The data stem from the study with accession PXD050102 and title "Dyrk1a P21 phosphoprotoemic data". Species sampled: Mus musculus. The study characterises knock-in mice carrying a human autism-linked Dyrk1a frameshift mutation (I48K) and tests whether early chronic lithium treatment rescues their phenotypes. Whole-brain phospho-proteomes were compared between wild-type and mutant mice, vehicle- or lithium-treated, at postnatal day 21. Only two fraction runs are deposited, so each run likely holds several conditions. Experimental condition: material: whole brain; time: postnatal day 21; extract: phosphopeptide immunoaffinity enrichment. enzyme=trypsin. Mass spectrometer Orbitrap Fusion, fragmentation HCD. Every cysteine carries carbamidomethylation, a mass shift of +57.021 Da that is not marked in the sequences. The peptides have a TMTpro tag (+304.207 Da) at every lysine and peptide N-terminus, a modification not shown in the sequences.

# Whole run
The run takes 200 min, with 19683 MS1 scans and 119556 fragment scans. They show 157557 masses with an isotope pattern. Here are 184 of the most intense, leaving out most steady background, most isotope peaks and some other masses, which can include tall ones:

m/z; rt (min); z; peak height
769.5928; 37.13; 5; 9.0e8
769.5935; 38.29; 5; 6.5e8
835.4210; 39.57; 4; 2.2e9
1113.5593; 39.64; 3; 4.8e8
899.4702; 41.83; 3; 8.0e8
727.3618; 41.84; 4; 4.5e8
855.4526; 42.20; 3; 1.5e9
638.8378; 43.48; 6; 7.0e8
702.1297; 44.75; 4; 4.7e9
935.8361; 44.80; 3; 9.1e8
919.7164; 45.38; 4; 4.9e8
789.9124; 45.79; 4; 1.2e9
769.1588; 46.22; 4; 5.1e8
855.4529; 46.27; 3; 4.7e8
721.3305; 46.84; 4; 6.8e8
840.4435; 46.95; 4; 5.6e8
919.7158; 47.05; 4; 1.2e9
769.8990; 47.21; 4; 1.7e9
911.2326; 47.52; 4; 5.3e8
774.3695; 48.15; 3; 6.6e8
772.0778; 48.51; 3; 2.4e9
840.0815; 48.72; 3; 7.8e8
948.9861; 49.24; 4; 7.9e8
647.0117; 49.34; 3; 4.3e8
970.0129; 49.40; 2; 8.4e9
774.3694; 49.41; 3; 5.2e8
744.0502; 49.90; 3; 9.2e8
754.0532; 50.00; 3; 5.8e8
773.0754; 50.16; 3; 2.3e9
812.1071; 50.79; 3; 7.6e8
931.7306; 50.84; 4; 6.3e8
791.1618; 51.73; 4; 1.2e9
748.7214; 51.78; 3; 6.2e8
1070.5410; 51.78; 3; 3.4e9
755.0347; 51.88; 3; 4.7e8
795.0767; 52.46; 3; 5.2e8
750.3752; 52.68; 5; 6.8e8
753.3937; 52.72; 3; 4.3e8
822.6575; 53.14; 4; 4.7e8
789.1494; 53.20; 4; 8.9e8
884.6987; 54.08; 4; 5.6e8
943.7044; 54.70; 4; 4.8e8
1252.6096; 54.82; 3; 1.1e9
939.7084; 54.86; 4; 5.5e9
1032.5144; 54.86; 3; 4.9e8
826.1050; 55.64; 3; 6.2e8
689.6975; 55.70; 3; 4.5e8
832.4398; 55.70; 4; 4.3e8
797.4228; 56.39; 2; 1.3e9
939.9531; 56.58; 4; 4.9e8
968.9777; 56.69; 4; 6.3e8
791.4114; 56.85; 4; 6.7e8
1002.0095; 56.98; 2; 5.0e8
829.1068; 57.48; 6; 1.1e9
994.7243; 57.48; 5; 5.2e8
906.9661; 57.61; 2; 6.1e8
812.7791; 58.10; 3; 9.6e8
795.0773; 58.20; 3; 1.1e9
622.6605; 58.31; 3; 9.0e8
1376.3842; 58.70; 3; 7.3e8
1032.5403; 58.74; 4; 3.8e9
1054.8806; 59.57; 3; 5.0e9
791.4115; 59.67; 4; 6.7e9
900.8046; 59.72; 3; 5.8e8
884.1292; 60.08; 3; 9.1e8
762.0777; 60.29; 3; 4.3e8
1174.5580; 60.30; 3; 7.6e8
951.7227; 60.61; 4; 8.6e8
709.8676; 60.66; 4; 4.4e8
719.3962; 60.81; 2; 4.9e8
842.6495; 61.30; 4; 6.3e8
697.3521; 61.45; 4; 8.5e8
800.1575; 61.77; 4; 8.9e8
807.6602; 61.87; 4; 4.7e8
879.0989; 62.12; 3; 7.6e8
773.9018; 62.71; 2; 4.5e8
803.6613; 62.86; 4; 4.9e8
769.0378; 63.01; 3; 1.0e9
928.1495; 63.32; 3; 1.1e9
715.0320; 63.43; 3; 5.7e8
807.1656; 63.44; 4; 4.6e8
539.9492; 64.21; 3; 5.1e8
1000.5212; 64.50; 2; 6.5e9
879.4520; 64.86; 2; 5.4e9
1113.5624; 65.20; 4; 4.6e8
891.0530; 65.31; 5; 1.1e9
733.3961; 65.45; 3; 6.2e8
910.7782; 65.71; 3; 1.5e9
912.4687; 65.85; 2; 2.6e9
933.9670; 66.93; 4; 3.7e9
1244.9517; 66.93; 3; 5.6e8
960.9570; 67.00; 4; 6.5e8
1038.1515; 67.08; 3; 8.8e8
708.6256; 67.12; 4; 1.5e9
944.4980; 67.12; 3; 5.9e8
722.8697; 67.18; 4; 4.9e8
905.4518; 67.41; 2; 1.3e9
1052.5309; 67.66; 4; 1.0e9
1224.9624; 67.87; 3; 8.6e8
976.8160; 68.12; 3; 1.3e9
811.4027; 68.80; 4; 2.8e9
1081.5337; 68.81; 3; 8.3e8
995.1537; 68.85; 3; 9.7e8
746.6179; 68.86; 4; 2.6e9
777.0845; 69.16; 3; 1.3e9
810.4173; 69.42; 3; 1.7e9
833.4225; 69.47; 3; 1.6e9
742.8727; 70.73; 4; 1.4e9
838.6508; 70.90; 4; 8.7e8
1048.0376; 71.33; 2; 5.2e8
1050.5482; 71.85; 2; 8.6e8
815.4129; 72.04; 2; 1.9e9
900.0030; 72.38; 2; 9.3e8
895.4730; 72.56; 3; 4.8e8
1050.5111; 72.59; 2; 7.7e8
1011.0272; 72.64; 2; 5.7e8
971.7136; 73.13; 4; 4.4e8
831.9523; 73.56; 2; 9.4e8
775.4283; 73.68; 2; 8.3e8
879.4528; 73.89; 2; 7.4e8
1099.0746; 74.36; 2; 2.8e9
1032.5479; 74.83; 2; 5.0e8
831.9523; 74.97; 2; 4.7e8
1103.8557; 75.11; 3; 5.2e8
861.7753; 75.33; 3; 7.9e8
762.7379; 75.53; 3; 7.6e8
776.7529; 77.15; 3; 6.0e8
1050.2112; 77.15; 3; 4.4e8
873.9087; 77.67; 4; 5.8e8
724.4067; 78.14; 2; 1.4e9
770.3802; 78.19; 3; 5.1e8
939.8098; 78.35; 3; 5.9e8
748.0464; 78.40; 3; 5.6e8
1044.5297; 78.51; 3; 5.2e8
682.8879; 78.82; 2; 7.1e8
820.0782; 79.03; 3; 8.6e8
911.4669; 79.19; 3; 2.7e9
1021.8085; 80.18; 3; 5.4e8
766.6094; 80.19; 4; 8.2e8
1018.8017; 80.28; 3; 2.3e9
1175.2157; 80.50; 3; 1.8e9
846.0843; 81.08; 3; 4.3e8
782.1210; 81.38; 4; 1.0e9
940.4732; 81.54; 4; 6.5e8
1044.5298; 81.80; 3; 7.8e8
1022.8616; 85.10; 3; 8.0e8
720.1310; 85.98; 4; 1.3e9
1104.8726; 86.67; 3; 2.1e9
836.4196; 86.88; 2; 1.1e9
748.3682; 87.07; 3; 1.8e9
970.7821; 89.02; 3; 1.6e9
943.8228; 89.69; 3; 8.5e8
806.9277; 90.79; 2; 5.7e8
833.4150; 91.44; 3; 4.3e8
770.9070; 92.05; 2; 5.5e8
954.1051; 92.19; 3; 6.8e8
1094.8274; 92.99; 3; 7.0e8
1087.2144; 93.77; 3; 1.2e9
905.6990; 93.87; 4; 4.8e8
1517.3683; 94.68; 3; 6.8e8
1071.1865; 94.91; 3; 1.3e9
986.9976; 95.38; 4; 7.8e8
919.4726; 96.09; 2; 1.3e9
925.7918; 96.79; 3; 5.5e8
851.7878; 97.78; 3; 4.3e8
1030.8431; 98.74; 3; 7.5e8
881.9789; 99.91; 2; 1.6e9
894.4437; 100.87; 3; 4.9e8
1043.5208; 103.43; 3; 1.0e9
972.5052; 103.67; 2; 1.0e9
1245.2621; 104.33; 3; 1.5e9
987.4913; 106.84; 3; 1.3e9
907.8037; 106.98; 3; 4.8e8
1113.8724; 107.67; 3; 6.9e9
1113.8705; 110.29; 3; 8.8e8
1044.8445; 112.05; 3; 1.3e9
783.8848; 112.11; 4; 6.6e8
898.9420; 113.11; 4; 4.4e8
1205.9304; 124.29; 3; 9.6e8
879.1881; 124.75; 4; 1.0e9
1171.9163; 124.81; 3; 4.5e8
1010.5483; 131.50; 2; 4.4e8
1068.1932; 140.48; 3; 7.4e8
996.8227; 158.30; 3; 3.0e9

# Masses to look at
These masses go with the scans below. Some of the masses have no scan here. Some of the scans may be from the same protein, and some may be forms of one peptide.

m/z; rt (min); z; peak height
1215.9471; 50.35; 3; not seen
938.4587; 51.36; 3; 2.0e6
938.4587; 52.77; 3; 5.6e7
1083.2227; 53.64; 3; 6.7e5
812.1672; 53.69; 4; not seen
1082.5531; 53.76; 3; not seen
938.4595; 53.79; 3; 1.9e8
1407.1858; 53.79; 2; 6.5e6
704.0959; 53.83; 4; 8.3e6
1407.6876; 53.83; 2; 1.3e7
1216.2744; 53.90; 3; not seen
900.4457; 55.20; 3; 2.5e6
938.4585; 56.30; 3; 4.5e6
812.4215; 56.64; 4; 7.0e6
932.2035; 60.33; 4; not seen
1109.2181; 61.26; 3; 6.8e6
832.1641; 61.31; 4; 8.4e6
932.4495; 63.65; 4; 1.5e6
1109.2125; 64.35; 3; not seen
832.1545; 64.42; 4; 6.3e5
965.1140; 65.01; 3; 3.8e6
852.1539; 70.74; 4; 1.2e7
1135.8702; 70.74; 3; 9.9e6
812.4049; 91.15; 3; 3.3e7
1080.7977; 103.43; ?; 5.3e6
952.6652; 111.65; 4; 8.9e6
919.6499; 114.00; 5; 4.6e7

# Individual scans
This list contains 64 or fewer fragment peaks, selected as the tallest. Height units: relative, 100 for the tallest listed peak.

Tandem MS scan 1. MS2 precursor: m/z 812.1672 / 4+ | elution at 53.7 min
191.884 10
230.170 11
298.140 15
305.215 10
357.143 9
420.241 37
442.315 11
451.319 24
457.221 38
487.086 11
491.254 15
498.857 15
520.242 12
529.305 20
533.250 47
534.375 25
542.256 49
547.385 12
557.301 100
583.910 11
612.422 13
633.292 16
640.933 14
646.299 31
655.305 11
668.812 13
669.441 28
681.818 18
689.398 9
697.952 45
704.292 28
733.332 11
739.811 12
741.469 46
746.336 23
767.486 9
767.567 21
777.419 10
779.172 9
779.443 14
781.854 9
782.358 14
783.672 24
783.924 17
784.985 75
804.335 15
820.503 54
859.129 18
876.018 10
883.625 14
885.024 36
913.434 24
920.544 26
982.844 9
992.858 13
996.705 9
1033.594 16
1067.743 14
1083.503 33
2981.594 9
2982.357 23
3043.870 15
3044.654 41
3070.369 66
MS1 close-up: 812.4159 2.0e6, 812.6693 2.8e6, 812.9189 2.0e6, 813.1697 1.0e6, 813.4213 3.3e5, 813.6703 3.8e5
Interpreted peaks:
y1: 451.319
y2: 883.625
y2^2: 442.315
y3: 996.705
y3^2: 498.857
y4: 1067.743
y4^2: 534.375
y5^2: 583.910
y6^2: 612.422
y7^2: 640.933
y8^2: 669.441
y9^2: 697.952
y10^2: 741.469
y11^2: 784.985
y12^2: 820.503
y13^2: 885.024
y14^2: 920.544
y16^2: 1033.594
y16^3: 689.398
y13-H2O^2: 876.018
int PEA: 298.140
int PGSD: 357.143
intact tag: 305.215
Best match: NHPGSDTS[+79.9663]PEAEASSGGGGVALKK (low, 60%); else NHPGS[+79.9663]DTSPEAEASSGGGGVALKK (very low, 25%); else NHPGSDT[+79.9663]SPEAEASSGGGGVALKK (very low, 10%)

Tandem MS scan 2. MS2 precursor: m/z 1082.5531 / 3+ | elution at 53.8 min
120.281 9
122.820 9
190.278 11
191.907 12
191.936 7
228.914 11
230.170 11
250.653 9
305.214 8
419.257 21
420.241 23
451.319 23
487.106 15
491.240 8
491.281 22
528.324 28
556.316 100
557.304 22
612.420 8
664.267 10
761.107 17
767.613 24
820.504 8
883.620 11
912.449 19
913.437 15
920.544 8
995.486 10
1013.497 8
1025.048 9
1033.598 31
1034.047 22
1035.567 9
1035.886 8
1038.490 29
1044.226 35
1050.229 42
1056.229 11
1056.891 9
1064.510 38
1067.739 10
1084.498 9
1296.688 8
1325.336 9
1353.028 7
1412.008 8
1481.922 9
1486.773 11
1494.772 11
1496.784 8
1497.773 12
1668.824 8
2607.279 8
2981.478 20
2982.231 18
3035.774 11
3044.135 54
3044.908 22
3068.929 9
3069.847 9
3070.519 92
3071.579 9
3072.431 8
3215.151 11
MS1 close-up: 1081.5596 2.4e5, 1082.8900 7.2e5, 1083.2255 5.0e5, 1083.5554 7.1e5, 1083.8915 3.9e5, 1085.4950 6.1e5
Interpreted peaks:
y1: 451.319
y2: 883.620
y4: 1067.739
y6^2: 612.420
y10: 1481.922
y12^2: 820.504
y14^2: 920.544
y16^2: 1033.598
b1: 419.257
b2: 556.316
b6: 912.449
b7: 1013.497
y22-H3PO4^2: 1296.688
b7-H2O: 995.486
a2: 528.324
intact tag: 305.214
Best match: NHPGSDTS[+79.9663]PEAEASSGGGGVALKK (high, 98%)

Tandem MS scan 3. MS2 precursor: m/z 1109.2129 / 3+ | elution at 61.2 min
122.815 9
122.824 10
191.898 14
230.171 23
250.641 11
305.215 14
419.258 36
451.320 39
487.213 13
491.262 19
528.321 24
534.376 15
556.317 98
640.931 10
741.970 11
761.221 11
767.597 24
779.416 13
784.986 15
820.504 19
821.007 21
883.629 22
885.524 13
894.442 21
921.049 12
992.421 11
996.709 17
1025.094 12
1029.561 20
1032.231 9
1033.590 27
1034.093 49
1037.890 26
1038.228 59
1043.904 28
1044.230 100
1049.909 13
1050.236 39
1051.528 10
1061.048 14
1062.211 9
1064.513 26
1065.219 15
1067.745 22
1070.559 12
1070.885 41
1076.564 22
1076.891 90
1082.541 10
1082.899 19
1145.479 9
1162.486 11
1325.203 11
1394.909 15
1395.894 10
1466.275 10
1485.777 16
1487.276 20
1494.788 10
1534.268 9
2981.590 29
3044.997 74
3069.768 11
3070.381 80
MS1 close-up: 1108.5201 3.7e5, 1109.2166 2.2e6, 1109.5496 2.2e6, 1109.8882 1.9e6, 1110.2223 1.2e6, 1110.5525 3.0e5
Compared with scan 2, the neutral mass is about 79.98 Da heavier. Shared peaks include scan 2's b1, b2, y1, y2, y4, y12^2 and y16^2. Moved by the same mass: scan 2's b6 to 992.421.
Interpreted peaks:
y1: 451.320
y2: 883.629
y3: 996.709
y4: 1067.745
y4^2: 534.376
y7^2: 640.931
y9: 1394.909
y11^2: 784.986
y12^2: 820.504
y16^2: 1033.590
b1: 419.258
b2: 556.317
b6: 992.421
b5-H3PO4: 779.416
b6-H3PO4: 894.442
b8-H3PO4: 1162.486
a2: 528.321
parent-H3PO4^3: 1076.564
intact tag: 305.215
y12^2 M+1: 821.007
y16^2 M+1: 1034.093
Best match: NHPGS[+79.9663]DTS[+79.9663]PEAEASSGGGGVALKK (fairly high, 90%); else NHPGS[+79.9663]DT[+79.9663]SPEAEASSGGGGVALKK (very low, 5%)

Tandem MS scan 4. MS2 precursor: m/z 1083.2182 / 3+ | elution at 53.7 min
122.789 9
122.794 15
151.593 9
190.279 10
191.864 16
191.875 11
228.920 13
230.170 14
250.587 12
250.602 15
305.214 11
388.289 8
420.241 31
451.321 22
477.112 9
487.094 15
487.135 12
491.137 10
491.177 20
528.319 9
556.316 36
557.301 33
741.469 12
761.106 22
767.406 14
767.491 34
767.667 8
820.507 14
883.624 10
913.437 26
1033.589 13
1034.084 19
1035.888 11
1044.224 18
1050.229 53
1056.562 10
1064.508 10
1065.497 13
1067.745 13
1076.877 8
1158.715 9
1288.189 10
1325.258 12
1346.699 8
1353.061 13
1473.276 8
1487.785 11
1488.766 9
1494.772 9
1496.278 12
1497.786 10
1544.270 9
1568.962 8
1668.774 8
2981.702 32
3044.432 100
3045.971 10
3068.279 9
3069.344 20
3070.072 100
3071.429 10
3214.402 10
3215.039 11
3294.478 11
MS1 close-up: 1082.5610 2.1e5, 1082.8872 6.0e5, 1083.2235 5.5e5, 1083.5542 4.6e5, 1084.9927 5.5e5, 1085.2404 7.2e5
Interpreted peaks:
y1: 451.321
y2: 883.624
y4: 1067.745
y10^2: 741.469
y11: 1568.962
y12^2: 820.507
y16^2: 1033.589
b1: 420.241
b2: 557.301
parent-H3PO4^3: 1050.229
parent-H2O^3: 1076.877
intact tag: 305.214
y16^2 M+1: 1034.084
Best match: N[+0.9840]HPGS[+79.9663]DTSPEAEASSGGGGVALKK as its M+1 isotope (fairly high, 90%)

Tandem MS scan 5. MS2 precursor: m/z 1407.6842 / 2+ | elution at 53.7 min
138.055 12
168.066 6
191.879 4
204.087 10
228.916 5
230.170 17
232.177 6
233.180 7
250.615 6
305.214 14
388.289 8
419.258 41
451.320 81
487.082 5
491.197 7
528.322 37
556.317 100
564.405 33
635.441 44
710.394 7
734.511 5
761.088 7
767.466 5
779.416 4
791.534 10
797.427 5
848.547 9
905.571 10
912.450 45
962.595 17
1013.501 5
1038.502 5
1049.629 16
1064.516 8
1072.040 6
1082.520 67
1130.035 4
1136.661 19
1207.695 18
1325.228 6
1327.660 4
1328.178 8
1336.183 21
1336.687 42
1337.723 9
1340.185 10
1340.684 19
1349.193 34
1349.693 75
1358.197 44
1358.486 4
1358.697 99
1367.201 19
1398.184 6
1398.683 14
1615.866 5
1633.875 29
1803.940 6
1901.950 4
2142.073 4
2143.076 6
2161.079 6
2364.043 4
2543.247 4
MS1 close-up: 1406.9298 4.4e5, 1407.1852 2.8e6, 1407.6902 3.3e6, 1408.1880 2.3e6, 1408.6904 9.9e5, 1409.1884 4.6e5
Interpreted peaks:
y1: 451.320
y2: 564.405
y3: 635.441
y4: 734.511
y5: 791.534
y6: 848.547
y7: 905.571
y8: 962.595
y9: 1049.629
y10: 1136.661
y11: 1207.695
y15: 1633.875
b1: 419.258
b2: 556.317
b4: 710.394
b5: 797.427
b6: 912.450
b7: 1013.501
y15-H2O: 1615.866
y17-H3PO4: 1803.940
b5-H2O: 779.416
b8-H3PO4: 1082.520
a2: 528.322
parent-H3PO4^2: 1358.197
parent-H2O^2: 1398.184
parent-NH3^2: 1398.683
intact tag: 305.214
parent-H3PO4^2 M+1: 1358.697
Best match: NHPGSDTS[+79.9663]PEAEASSGGGGVALK as its M+1 isotope (high, 99%)

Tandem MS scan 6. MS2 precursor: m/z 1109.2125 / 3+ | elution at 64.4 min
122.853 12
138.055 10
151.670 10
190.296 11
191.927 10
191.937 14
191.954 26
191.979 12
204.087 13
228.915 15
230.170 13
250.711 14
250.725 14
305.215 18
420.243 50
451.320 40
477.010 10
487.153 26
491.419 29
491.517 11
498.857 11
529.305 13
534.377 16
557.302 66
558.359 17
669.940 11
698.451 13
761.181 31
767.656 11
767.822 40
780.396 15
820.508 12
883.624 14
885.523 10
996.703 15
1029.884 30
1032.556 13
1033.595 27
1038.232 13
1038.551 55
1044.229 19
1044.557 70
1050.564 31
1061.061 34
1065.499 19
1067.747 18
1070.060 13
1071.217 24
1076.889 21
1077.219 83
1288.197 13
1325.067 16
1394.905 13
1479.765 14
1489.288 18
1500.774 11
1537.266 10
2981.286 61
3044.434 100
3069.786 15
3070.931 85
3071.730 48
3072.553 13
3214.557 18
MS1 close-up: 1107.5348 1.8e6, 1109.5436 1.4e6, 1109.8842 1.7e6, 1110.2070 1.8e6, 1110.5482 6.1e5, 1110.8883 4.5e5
Interpreted peaks:
y1: 451.320
y2: 883.624
y3: 996.703
y3^2: 498.857
y4: 1067.747
y4^2: 534.377
y9: 1394.905
y12^2: 820.508
y16^2: 1033.595
b5-NH3: 780.396
intact tag: 305.215
Best match: NHPGSDT[+79.9663]S[+79.9663]PEAEASSGGGGVALKK (low, 45%); else NHPGS[+79.9663]DTS[+79.9663]PEAEASSGGGGVALKK (very low, 35%)

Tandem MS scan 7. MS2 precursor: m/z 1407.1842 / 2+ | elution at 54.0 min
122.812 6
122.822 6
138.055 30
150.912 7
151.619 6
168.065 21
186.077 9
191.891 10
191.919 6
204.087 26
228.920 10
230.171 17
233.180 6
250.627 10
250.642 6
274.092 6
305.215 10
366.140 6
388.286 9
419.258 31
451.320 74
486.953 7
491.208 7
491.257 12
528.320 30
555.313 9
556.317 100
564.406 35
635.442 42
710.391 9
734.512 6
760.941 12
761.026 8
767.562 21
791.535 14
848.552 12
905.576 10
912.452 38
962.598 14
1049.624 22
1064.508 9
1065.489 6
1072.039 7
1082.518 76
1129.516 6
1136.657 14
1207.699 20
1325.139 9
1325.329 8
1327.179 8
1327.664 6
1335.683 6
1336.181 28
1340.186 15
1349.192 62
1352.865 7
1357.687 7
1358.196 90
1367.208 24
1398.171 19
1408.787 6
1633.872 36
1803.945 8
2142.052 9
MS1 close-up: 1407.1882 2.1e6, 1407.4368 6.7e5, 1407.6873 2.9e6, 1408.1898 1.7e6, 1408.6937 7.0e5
Compared with scan 2, this peptide measures about 432.28 Da lighter. Recurring here: scan 2's b1, b2, b6 and y1. Shifted by that mass: scan 2's y4 to 635.442 (y3 here), y10 to 1049.624 (y9 here).
Interpreted peaks:
y1: 451.320
y2: 564.406
y3: 635.442
y4: 734.512
y5: 791.535
y6: 848.552
y7: 905.576
y8: 962.598
y9: 1049.624
y10: 1136.657
y11: 1207.699
y15: 1633.872
b1: 419.258
b2: 556.317
b4: 710.391
b6: 912.452
y17-H3PO4: 1803.945
b8-H3PO4: 1082.518
a2: 528.320
parent-H3PO4^2: 1358.196
parent-H2O^2: 1398.171
intact tag: 305.215
Best match: NHPGSDTS[+79.9663]PEAEASSGGGGVALK (fairly high, 95%); else NHPGSDT[+79.9663]SPEAEASSGGGGVALK (very low, 5%)

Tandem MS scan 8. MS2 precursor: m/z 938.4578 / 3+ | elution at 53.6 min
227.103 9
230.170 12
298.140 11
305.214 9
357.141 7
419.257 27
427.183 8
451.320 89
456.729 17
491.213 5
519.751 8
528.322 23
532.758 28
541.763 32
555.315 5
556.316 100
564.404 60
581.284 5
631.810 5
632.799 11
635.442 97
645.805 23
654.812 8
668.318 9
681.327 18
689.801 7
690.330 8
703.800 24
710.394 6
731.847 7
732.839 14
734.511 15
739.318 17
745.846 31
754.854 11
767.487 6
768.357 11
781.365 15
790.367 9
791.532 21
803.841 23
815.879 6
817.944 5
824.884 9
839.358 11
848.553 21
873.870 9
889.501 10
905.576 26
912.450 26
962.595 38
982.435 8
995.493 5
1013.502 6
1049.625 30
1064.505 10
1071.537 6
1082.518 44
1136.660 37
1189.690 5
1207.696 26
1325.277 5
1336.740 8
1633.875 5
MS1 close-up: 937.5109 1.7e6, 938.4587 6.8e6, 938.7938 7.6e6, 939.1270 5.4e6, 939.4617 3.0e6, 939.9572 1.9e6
Same neutral mass as scan 7, in a different charge state and at about the same time. Shared peaks include that scan's y5, y6, y7, y8, y9, y10, y11 and y15.
Interpreted peaks:
y1: 451.320
y2: 564.404
y3: 635.442
y4: 734.511
y5: 791.532
y6: 848.553
y7: 905.576
y8: 962.595
y9: 1049.625
y10: 1136.660
y11: 1207.696
y12: 1336.740
y15: 1633.875
b1: 419.257
b2: 556.316
b4: 710.394
b6: 912.450
b6^2: 456.729
b7: 1013.502
b10^2: 703.800
b11^2: 739.318
b12^2: 803.841
b13^2: 839.358
y11-H2O: 1189.690
b7-H2O: 995.493
b8-H3PO4: 1082.518
b8-H3PO4^2: 541.763
b10-H3PO4^2: 654.812
b11-H3PO4^2: 690.330
b12-H3PO4^2: 754.854
b13-H3PO4^2: 790.367
b14-H2O^2: 873.870
a2: 528.322
int PE: 227.103
int PEA: 298.140
int PGSD: 357.141
int PEAE: 427.183
intact tag: 305.214
Best match: NHPGSDTS[+79.9663]PEAEASSGGGGVALK (high, 98%)

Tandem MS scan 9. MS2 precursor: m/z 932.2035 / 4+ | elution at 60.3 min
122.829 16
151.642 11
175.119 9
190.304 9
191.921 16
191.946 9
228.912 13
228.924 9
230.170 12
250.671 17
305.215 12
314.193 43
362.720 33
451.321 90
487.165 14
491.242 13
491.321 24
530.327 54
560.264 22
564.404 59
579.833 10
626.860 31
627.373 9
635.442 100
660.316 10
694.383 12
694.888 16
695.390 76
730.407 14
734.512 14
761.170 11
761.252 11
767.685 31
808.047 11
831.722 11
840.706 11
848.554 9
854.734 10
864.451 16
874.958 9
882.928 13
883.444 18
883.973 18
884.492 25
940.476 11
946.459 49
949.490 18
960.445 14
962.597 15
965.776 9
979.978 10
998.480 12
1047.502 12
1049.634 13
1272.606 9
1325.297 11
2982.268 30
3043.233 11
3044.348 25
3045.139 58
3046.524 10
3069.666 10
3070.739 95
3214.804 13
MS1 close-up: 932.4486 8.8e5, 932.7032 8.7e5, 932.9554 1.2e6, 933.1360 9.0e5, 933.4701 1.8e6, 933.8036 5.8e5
Interpreted peaks:
y1: 451.321
y2: 564.404
y3: 635.442
y4: 734.512
y6: 848.554
y8: 962.597
y9: 1049.634
y13-H2O^2: 695.390
intact tag: 305.215
Best match: NNTAKNHPGS[+79.9663]DTS[+79.9663]PEAEASSGGGGVALK (very low, 30%); else NNTAKNHPGSDTS[+79.9663]PEAEAS[+79.9663]SGGGGVALK (very low, 20%); else NNTAKNHPGSDT[+79.9663]S[+79.9663]PEAEASSGGGGVALK (very low, 15%)

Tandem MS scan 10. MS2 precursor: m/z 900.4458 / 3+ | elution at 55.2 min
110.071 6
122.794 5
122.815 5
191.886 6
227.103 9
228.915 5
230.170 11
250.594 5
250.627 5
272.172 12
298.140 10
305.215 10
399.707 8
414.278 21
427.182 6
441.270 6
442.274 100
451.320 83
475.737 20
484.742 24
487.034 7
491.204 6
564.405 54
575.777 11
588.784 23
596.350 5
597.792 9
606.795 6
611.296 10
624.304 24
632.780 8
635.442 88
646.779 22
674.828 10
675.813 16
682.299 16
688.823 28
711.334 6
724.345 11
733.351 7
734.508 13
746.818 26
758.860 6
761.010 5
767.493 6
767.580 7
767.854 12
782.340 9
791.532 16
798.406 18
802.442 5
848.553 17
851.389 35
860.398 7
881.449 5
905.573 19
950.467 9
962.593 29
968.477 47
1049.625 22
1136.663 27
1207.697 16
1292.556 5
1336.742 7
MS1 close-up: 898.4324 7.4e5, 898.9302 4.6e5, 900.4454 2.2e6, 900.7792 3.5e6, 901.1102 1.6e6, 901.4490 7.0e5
Compared with scan 8, the neutral mass is about 114.04 Da lighter. The peaks in common include that scan's y5, y6, y7, y8, y9, y10, y11 and y12. Shifted by that mass, divided by the ion's charge: scan 8's b2 to 442.274 (b1 here), b4 to 596.350 (b3 here), b6 to 798.406 (b5 here), b6^2 to 399.707 (b5^2 here), b10^2 to 646.779 (b9^2 here).
Interpreted peaks:
y1: 451.320
y2: 564.405
y3: 635.442
y4: 734.508
y5: 791.532
y6: 848.553
y7: 905.573
y8: 962.593
y9: 1049.625
y10: 1136.663
y11: 1207.697
y12: 1336.742
b1: 442.274
b3: 596.350
b5: 798.406
b5^2: 399.707
b9: 1292.556
b9^2: 646.779
b10^2: 682.299
b11^2: 746.818
b12^2: 782.340
b6-H2O: 881.449
b7-H3PO4: 968.477
b7-H3PO4^2: 484.742
b9-H3PO4^2: 597.792
b12-H3PO4^2: 733.351
a1: 414.278
int PE: 227.103
int PEA: 298.140
int PEAE: 427.182
imm(H): 110.071
intact tag: 305.215
Best match: HPGSDTS[+79.9663]PEAEASSGGGGVALK (fairly high, 85%); else HPGSDT[+79.9663]SPEAEASSGGGGVALK (very low, 15%)

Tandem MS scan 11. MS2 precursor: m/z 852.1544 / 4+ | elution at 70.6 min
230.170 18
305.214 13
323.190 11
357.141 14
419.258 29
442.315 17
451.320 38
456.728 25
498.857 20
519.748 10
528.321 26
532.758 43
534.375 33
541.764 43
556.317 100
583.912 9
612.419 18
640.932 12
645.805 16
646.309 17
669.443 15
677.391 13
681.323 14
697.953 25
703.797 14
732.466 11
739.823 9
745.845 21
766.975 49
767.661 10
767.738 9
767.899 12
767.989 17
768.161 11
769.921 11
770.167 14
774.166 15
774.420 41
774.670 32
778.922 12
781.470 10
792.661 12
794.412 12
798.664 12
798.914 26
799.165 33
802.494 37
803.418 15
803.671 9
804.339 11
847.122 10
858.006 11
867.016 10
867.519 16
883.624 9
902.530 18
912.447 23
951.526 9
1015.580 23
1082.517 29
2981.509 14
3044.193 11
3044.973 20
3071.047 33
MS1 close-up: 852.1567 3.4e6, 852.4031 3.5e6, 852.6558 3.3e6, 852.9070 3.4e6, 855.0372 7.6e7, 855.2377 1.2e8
Against scan 3, the neutral mass is about 79.97 Da heavier. The peaks in common include scan 3's b1, b2, y1, y2, y4^2 and y7^2.
Interpreted peaks:
y1: 451.320
y2: 883.624
y2^2: 442.315
y3^2: 498.857
y4^2: 534.375
y5^2: 583.912
y6^2: 612.419
y7^2: 640.932
y8^2: 669.443
y9^2: 697.953
b1: 419.258
b2: 556.317
b6: 912.447
b6^2: 456.728
b10^2: 703.797
y10-H3PO4^2: 732.466
y14-H3PO4^2: 951.526
b8-H3PO4: 1082.517
b8-H3PO4^2: 541.764
a2: 528.321
int PGSD: 357.141
intact tag: 305.214
Best match: NHPGSDTS[+79.9663]PEAEAS[+79.9663]S[+79.9663]GGGGVALKK (fairly high, 90%); else NHPGSDT[+79.9663]SPEAEAS[+79.9663]S[+79.9663]GGGGVALKK (very low, 5%)

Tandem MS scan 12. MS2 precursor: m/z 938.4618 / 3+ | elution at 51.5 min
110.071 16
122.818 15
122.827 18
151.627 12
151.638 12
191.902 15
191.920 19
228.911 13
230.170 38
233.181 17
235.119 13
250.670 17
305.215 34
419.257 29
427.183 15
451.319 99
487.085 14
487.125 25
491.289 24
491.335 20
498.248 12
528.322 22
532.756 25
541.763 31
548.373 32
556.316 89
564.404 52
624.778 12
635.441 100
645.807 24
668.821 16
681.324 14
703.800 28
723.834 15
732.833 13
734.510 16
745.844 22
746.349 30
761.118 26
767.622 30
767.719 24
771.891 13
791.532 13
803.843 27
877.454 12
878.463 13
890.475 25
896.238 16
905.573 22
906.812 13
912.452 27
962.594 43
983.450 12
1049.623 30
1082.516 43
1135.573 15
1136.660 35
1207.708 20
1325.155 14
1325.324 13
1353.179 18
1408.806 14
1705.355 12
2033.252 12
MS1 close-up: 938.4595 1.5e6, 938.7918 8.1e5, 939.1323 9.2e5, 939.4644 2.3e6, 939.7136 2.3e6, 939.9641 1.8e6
The same neutral mass as scan 7, in a different charge state, but 2 min earlier. A modification may sit on another residue here, which would move the fragments between the two sites. Recurring here: scan 7's y3, y4, y5, y7, y8, y9, y10 and y11.
Interpreted peaks:
y1: 451.319
y2: 564.404
y3: 635.441
y4: 734.510
y5: 791.532
y7: 905.573
y8: 962.594
y9: 1049.623
y10: 1136.660
y11: 1207.708
b1: 419.257
b2: 556.316
b6: 912.452
b10^2: 703.800
b12^2: 803.843
b7-H3PO4^2: 498.248
b8-H3PO4: 1082.516
b8-H3PO4^2: 541.763
a2: 528.322
int HP: 235.119
int PEAE: 427.183
imm(H): 110.071
intact tag: 305.215
Best match: NHPGSDT[+79.9663]SPEAEASSGGGGVALK (medium, 65%); else NHPGSDTS[+79.9663]PEAEASSGGGGVALK (very low, 25%); else NHPGS[+79.9663]DTSPEAEASSGGGGVALK (very low, 5%)

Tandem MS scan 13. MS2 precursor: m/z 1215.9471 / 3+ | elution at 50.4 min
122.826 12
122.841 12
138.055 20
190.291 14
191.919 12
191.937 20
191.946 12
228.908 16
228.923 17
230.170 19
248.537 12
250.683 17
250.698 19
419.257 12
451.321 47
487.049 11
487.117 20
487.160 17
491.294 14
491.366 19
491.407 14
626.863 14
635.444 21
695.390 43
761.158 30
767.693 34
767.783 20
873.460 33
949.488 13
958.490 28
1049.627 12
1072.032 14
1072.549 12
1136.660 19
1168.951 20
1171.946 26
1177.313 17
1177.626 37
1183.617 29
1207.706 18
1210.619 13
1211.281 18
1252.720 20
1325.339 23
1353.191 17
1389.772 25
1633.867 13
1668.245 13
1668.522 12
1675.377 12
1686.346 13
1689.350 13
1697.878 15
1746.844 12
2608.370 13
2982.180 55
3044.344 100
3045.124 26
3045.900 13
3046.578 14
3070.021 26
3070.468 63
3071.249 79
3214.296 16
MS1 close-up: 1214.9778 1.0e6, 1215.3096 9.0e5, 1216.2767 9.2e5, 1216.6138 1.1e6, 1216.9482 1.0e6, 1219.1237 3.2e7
Compared with scan 7, this peptide measures about 832.47 Da heavier. The peaks in common include scan 7's b1, y1, y3, y9, y10, y11 and y15.
Interpreted peaks:
y1: 451.321
y3: 635.444
y9: 1049.627
y10: 1136.660
y11: 1207.706
y15: 1633.867
b1: 419.257
y13-H2O: 1389.772
y13-H2O^2: 695.390
Best match: NNTAKNHPGSDTS[+79.9663]PEAEASSGGGGVALK (low, 55%); else NNT[+79.9663]AKNHPGSDTSPEAEASSGGGGVALK (very low, 20%); else NNTAKNHPGS[+79.9663]DTSPEAEASSGGGGVALK (very low, 10%)

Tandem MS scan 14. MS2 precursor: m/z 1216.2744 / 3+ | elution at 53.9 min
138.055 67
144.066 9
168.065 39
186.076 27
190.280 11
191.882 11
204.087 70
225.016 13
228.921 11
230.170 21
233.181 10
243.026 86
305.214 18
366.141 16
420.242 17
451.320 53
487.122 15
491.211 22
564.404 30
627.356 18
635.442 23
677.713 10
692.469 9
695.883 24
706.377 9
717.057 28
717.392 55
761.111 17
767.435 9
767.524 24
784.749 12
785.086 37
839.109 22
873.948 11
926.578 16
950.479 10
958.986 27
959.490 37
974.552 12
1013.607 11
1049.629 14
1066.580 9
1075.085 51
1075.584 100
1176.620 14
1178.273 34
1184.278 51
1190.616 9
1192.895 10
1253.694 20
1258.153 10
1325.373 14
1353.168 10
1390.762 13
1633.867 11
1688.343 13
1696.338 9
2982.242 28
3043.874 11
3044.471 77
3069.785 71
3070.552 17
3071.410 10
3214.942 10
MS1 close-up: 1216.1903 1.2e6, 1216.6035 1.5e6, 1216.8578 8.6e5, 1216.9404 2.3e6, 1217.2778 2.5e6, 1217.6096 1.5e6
Compared with scan 7, the neutral mass is about 833.45 Da heavier. The peaks in common include scan 7's y1, y2, y3, y9 and y15.
Interpreted peaks:
y1: 451.320
y2: 564.404
y3: 635.442
y9: 1049.629
y15: 1633.867
b1: 420.242
y13-NH3: 1390.762
y13-NH3^2: 695.883
intact tag: 305.214
Best match: N[+0.9840]NT[+79.9663]AKNHPGSDTSPEAEASSGGGGVALK (low, 55%)

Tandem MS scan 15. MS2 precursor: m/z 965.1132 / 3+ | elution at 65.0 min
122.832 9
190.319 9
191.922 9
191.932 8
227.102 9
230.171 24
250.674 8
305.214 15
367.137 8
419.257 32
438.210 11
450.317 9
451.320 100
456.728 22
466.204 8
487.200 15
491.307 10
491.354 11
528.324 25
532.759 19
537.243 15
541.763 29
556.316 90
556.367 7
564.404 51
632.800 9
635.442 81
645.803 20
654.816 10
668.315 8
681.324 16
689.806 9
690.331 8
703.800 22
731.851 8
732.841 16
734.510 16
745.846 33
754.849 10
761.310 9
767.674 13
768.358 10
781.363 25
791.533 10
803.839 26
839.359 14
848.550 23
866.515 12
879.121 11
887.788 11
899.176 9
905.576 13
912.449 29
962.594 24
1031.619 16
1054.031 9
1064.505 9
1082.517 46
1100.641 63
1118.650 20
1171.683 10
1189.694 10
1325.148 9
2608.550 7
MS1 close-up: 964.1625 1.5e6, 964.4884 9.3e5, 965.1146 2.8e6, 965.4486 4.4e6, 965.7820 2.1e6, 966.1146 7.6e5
Relative to scan 7, this peptide measures about 79.96 Da heavier. The peaks in common include scan 7's y1, y2, y3, y4, y5, y6, y7 and y8.
Interpreted peaks:
y1: 451.320
y2: 564.404
y3: 635.442
y4: 734.510
y5: 791.533
y6: 848.550
y7: 905.576
y8: 962.594
b1: 419.257
b2: 556.316
b6: 912.449
b6^2: 456.728
b10^2: 703.800
b12^2: 803.839
b13^2: 839.359
y9-H3PO4: 1031.619
y10-H3PO4: 1118.650
y11-H3PO4: 1189.694
b8-H3PO4: 1082.517
b8-H3PO4^2: 541.763
b10-H3PO4^2: 654.816
b11-H3PO4^2: 690.331
b12-H3PO4^2: 754.849
a2: 528.324
int PE: 227.102
intact tag: 305.214
Best match: NHPGSDTS[+79.9663]PEAEASS[+79.9663]GGGGVALK (medium, 80%); else NHPGSDT[+79.9663]SPEAEASS[+79.9663]GGGGVALK (very low, 10%); else NHPGSDTS[+79.9663]PEAEAS[+79.9663]SGGGGVALK (very low, 5%)

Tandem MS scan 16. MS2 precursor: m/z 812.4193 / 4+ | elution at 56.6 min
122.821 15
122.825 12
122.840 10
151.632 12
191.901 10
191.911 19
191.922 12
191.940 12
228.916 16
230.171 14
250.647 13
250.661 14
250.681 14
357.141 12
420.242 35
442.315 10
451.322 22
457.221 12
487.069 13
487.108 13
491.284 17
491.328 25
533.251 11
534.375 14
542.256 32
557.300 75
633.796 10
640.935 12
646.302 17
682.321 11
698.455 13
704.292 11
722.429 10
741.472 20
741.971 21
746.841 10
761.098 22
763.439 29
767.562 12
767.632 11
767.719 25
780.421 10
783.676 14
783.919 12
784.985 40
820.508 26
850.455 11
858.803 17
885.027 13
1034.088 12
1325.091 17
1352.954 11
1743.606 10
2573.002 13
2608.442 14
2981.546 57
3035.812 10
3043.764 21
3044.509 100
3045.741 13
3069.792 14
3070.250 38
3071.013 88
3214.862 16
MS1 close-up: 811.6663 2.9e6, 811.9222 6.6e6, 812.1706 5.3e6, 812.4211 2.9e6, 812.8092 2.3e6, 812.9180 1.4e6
Against scan 3, this peptide measures about 78.97 Da lighter. Shared peaks include that scan's y1, y4^2, y7^2, y11^2 and y12^2.
Interpreted peaks:
y1: 451.322
y2^2: 442.315
y4^2: 534.375
y7^2: 640.935
y10^2: 741.472
y11^2: 784.985
y12^2: 820.508
y13^2: 885.027
b1: 420.242
b2: 557.300
b10^2: 704.292
b8-H3PO4^2: 542.256
y10^2 M+1: 741.971
Best match: N[+0.9840]HPGS[+79.9663]DTSPEAEASSGGGGVALKK (fairly high, 90%)

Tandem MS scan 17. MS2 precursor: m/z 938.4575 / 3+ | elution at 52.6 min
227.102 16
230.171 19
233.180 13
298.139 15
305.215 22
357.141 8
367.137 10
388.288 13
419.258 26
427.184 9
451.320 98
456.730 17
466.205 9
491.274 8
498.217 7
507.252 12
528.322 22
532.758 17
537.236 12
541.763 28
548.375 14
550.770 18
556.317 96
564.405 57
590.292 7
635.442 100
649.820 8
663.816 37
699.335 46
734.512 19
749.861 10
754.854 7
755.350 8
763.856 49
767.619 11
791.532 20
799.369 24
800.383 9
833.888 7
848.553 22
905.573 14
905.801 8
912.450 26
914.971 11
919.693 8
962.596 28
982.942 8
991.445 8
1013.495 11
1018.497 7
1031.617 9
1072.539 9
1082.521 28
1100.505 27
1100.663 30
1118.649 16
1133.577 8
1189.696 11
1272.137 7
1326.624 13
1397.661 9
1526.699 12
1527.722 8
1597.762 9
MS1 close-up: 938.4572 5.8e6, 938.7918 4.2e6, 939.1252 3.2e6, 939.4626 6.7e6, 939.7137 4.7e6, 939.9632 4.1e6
The same precursor as scan 8. A modification may sit on another residue here, which would move the fragments between the two sites. Shared peaks include scan 8's y1, y2, y3, y4, y5, y6, y7 and y8.
Interpreted peaks:
y1: 451.320
y2: 564.405
y3: 635.442
y4: 734.512
y5: 791.532
y6: 848.553
y7: 905.573
y8: 962.596
b1: 419.258
b2: 556.317
b6: 912.450
b6^2: 456.730
b7: 1013.495
b7^2: 507.252
b8^2: 550.770
b10: 1326.624
b10^2: 663.816
b11: 1397.661
b11^2: 699.335
b12: 1526.699
b12^2: 763.856
b13^2: 799.369
y9-H3PO4: 1031.617
y10-H3PO4: 1118.649
y11-H3PO4: 1189.696
y14-NH3^2: 800.383
b8-H2O: 1082.521
b8-H2O^2: 541.763
b9-H2O^2: 590.292
b12-H2O^2: 754.854
b12-NH3^2: 755.350
b14-H2O^2: 833.888
b19-H3PO4^2: 991.445
a2: 528.322
parent-H3PO4^3: 905.801
int PE: 227.102
int PEA: 298.139
int PGSD: 357.141
int PEAE: 427.184
int PEAEA: 498.217
intact tag: 305.215
Best match: NHPGSDTSPEAEASS[+79.9663]GGGGVALK (low, 60%); else NHPGSDTSPEAEAS[+79.9663]SGGGGVALK (low, 40%)

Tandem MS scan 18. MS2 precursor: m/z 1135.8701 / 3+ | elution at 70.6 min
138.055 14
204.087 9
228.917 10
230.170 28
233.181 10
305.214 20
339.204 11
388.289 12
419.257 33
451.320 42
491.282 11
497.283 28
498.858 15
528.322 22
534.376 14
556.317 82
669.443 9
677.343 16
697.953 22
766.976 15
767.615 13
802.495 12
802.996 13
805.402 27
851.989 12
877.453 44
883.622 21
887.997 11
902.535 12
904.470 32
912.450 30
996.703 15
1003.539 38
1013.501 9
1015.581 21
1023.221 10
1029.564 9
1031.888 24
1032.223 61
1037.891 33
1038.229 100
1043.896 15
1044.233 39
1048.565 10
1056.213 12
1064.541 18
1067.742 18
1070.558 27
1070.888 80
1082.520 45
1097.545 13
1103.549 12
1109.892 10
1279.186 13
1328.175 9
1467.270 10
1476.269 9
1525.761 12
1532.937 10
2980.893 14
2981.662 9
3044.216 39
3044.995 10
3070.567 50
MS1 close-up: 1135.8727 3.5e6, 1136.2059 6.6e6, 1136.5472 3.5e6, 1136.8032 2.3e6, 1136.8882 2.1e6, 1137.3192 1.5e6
The same neutral mass as scan 11, in a different charge state and at about the same time. The peaks in common include that scan's b2, b6, y1, y2, y3^2, y4^2, y8^2 and y9^2.
Interpreted peaks:
y1: 451.320
y2: 883.622
y3: 996.703
y3^2: 498.858
y4: 1067.742
y4^2: 534.376
y8^2: 669.443
y9^2: 697.953
b1: 419.257
b2: 556.317
b6: 912.450
b7: 1013.501
b8-H3PO4: 1082.520
a2: 528.322
intact tag: 305.214
Best match: NHPGSDTS[+79.9663]PEAEAS[+79.9663]S[+79.9663]GGGGVALKK (fairly high, 85%)

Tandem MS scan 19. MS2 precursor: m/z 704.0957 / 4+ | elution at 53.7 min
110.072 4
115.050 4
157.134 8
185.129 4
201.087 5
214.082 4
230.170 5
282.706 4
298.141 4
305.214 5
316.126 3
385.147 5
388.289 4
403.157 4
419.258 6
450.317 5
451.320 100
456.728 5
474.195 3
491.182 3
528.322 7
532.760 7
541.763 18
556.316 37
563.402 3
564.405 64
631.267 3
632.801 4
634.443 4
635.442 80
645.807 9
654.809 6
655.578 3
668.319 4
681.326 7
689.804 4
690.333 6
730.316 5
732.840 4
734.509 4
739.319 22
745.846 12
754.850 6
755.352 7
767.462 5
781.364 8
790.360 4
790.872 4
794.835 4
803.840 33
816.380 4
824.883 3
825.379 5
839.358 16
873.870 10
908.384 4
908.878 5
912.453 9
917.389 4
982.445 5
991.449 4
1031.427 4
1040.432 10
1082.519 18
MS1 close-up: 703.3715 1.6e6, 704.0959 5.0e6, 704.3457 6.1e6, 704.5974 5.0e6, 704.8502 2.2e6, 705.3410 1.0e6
The same neutral mass as scan 7, in a different charge state and at about the same time. The peaks in common include that scan's b1, b2, b6, y1, y2, y3 and y4.
Interpreted peaks:
y1: 451.320
y2: 564.405
y2^2: 282.706
y3: 635.442
y4: 734.509
b1: 419.258
b2: 556.316
b6: 912.453
b6^2: 456.728
b11^2: 739.319
b12^2: 803.840
b13^2: 839.358
b19^2: 1040.432
b8-H3PO4: 1082.519
b8-H3PO4^2: 541.763
b10-H3PO4^2: 654.809
b11-H3PO4^2: 690.333
b11-H2O^2: 730.316
b12-H3PO4^2: 754.850
b12-H2O^2: 794.835
b14-H2O^2: 873.870
b15-H2O^2: 917.389
b19-H3PO4^2: 991.449
b19-H2O^2: 1031.427
a2: 528.322
int GG: 115.050
int AL-CO: 157.134
int AL: 185.129
int EA: 201.087
int PEA: 298.141
imm(H): 110.072
intact tag: 305.214
b12-H3PO4^2 M+1: 755.352
Best match: NHPGSDTS[+79.9663]PEAEASSGGGGVALK (fairly high, 85%); else NHPGSDT[+79.9663]SPEAEASSGGGGVALK (very low, 15%)

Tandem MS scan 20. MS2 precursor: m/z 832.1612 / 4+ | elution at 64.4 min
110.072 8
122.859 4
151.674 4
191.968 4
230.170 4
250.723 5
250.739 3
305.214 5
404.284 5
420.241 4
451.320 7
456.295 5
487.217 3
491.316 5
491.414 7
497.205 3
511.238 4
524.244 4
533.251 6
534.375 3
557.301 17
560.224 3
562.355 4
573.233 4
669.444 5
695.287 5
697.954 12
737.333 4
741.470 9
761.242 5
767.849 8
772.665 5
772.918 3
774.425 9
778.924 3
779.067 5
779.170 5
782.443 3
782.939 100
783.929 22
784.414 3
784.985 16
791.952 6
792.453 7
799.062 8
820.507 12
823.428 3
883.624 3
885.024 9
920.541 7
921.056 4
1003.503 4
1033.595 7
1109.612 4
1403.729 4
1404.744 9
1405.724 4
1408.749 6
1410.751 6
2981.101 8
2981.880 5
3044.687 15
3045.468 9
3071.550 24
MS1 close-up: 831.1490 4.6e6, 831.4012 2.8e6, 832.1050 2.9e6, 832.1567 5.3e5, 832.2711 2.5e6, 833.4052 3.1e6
The same neutral mass as scan 3, at another charge, but 3 min later. The peaks in common include scan 3's y1, y2, y4^2, y11^2, y12^2 and y16^2.
Interpreted peaks:
y1: 451.320
y2: 883.624
y4^2: 534.375
y8^2: 669.444
y9^2: 697.954
y10^2: 741.470
y11^2: 784.985
y12^2: 820.507
y13^2: 885.024
y14^2: 920.541
y16^2: 1033.595
imm(H): 110.072
intact tag: 305.214
Best match: NHPGS[+79.9663]DTS[+79.9663]PEAEASSGGGGVALKK (low, 55%); else NHPGSDT[+79.9663]S[+79.9663]PEAEASSGGGGVALKK (very low, 30%); else NHPGS[+79.9663]DT[+79.9663]SPEAEASSGGGGVALKK (very low, 5%)

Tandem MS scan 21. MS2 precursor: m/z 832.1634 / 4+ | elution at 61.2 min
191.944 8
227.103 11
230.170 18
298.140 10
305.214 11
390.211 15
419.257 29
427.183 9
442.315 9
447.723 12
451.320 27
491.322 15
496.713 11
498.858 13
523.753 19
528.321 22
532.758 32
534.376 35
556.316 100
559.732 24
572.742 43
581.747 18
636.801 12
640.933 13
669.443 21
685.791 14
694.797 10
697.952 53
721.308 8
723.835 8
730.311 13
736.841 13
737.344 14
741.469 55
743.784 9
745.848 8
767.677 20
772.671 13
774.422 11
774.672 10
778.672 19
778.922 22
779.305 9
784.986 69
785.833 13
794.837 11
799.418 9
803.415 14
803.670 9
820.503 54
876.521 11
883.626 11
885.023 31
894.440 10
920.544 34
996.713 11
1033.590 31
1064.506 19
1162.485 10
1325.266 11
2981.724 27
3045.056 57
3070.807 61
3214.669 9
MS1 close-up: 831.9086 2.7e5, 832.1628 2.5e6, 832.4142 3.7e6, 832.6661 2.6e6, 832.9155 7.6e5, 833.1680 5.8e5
Same neutral mass as scan 3, at another charge and at about the same time. The peaks in common include that scan's y1, y2, y3, y4^2, y7^2, y11^2, y12^2 and y16^2.
Interpreted peaks:
y1: 451.320
y2: 883.626
y2^2: 442.315
y3: 996.713
y3^2: 498.858
y4^2: 534.376
y7^2: 640.933
y8^2: 669.443
y9^2: 697.952
y10^2: 741.469
y11^2: 784.986
y12^2: 820.503
y13^2: 885.023
y14^2: 920.544
y16^2: 1033.590
b1: 419.257
b2: 556.316
b6^2: 496.713
b10^2: 743.784
b11^2: 779.305
b5-H3PO4^2: 390.211
b6-H3PO4: 894.440
b6-H3PO4^2: 447.723
b8-H3PO4: 1162.485
b8-H3PO4^2: 581.747
b10-H3PO4^2: 694.797
b11-H3PO4^2: 730.311
b12-H3PO4^2: 794.837
a2: 528.321
int PE: 227.103
int PEA: 298.140
int PEAE: 427.183
intact tag: 305.214
Best match: NHPGS[+79.9663]DTS[+79.9663]PEAEASSGGGGVALKK (fairly high, 90%); else NHPGS[+79.9663]DT[+79.9663]SPEAEASSGGGGVALKK (very low, 5%)

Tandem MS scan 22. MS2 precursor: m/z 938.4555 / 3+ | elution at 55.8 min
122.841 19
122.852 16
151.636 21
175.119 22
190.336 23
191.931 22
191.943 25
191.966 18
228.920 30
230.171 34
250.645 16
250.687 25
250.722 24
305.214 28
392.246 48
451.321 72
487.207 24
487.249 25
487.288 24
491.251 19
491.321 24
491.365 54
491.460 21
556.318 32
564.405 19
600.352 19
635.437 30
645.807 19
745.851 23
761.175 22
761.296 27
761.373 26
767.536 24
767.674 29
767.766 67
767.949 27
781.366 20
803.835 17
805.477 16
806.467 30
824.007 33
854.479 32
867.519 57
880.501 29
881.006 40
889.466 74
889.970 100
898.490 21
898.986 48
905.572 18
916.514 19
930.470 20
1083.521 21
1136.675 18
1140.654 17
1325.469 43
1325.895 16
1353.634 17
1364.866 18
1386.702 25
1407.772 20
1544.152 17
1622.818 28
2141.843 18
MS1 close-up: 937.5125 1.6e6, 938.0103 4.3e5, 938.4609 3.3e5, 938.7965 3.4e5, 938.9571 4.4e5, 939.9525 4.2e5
The same precursor as scan 8, but 2 min later. Recurring here: scan 8's b2, b12^2, y1, y2, y3, y7 and y10.
Interpreted peaks:
y1: 451.321
y2: 564.405
y3: 635.437
y7: 905.572
y10: 1136.675
y13: 1407.772
b2: 556.318
b12^2: 803.835
intact tag: 305.214
Best match: NHPGSDTS[+79.9663]PEAEASSGGGGVALK (low, 55%); else NHPGS[+79.9663]DTSPEAEASSGGGGVALK (very low, 20%); else NHPGSDT[+79.9663]SPEAEASSGGGGVALK (very low, 15%)

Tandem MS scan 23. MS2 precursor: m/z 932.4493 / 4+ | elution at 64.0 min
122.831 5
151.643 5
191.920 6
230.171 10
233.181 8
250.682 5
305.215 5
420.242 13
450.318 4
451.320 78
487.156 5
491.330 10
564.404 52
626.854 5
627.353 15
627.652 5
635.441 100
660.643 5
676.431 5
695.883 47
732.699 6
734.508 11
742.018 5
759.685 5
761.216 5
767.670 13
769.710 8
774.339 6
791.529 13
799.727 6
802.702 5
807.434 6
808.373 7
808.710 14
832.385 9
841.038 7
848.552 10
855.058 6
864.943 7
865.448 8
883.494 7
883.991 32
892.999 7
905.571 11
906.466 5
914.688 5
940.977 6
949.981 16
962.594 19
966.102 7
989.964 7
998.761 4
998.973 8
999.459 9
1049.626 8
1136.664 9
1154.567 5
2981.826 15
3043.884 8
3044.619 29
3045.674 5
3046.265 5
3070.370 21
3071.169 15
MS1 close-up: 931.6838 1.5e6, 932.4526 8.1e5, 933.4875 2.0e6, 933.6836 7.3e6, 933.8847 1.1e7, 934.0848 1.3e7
Compared with scan 7, this peptide measures about 913.41 Da heavier. Shared peaks include that scan's y3, y4, y5, y6, y7, y8, y9 and y10.
Interpreted peaks:
y1: 451.320
y2: 564.404
y3: 635.441
y4: 734.508
y5: 791.529
y6: 848.552
y7: 905.571
y8: 962.594
y9: 1049.626
y10: 1136.664
b1: 420.242
y13-NH3^2: 695.883
intact tag: 305.215
Best match: N[+0.9840]NT[+79.9663]AKNHPGS[+79.9663]DTSPEAEASSGGGGVALK (medium, 65%); else NNTAKNHPGS[+79.9663]DTS[+79.9663]PEAEASSGGGGVALK as its M+1 isotope (very low, 10%)

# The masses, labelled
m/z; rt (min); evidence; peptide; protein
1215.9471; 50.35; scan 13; NNTAKNHPGSDTS[+79.9663]PEAEASSGGGGVALK (site uncertain); Slc7a8
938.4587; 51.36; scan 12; NHPGSDT[+79.9663]SPEAEASSGGGGVALK (site uncertain); Slc7a8
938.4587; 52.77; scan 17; NHPGSDTSPEAEASS[+79.9663]GGGGVALK (site uncertain); Slc7a8
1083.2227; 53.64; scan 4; N[+0.9840]HPGS[+79.9663]DTSPEAEASSGGGGVALKK as its M+1 isotope; Slc7a8
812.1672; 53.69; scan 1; NHPGSDTS[+79.9663]PEAEASSGGGGVALKK (site uncertain); Slc7a8
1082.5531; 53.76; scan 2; NHPGSDTS[+79.9663]PEAEASSGGGGVALKK; Slc7a8
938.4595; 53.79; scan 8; NHPGSDTS[+79.9663]PEAEASSGGGGVALK; Slc7a8
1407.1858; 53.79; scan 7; NHPGSDTS[+79.9663]PEAEASSGGGGVALK (site uncertain); Slc7a8
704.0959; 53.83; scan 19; NHPGSDTS[+79.9663]PEAEASSGGGGVALK (site uncertain); Slc7a8
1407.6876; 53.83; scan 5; NHPGSDTS[+79.9663]PEAEASSGGGGVALK as its M+1 isotope; Slc7a8
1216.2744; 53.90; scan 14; N[+0.9840]NT[+79.9663]AKNHPGSDTSPEAEASSGGGGVALK (uncertain); Slc7a8, if the peptide is right
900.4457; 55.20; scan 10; HPGSDTS[+79.9663]PEAEASSGGGGVALK (site uncertain); Slc7a8
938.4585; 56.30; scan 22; NHPGSDTS[+79.9663]PEAEASSGGGGVALK (site uncertain); Slc7a8
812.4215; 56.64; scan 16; N[+0.9840]HPGS[+79.9663]DTSPEAEASSGGGGVALKK; Slc7a8
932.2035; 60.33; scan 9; NNTAKNHPGS[+79.9663]DTS[+79.9663]PEAEASSGGGGVALK (only a guess); Slc7a8, if the peptide is right
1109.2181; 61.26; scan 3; NHPGS[+79.9663]DTS[+79.9663]PEAEASSGGGGVALKK (site uncertain); Slc7a8
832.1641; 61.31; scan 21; NHPGS[+79.9663]DTS[+79.9663]PEAEASSGGGGVALKK (site uncertain); Slc7a8
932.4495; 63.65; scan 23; N[+0.9840]NT[+79.9663]AKNHPGS[+79.9663]DTSPEAEASSGGGGVALK (uncertain); Slc7a8, if the peptide is right
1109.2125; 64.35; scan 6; NHPGSDT[+79.9663]S[+79.9663]PEAEASSGGGGVALKK (site uncertain); Slc7a8
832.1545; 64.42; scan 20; NHPGS[+79.9663]DTS[+79.9663]PEAEASSGGGGVALKK (site uncertain); Slc7a8
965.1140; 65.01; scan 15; NHPGSDTS[+79.9663]PEAEASS[+79.9663]GGGGVALK (site uncertain); Slc7a8
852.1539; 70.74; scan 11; NHPGSDTS[+79.9663]PEAEAS[+79.9663]S[+79.9663]GGGGVALKK (site uncertain); Slc7a8
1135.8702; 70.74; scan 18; NHPGSDTS[+79.9663]PEAEAS[+79.9663]S[+79.9663]GGGGVALKK; Slc7a8
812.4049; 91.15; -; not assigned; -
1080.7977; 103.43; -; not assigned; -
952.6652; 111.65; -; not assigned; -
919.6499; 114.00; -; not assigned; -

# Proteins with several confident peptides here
- Scans 1, 2, 3, 4, 5, 6, 7, 8, 10, 11, 12, 13, 15, 16, 17, 18, 19, 20, 21 and 22: 4 peptides of Large neutral amino acids transporter small subunit 2 (Slc7a8, Q9QXW9). These scans cover residues 9-37 of its 531 residues. Scans 9, 14 and 23 may belong here too.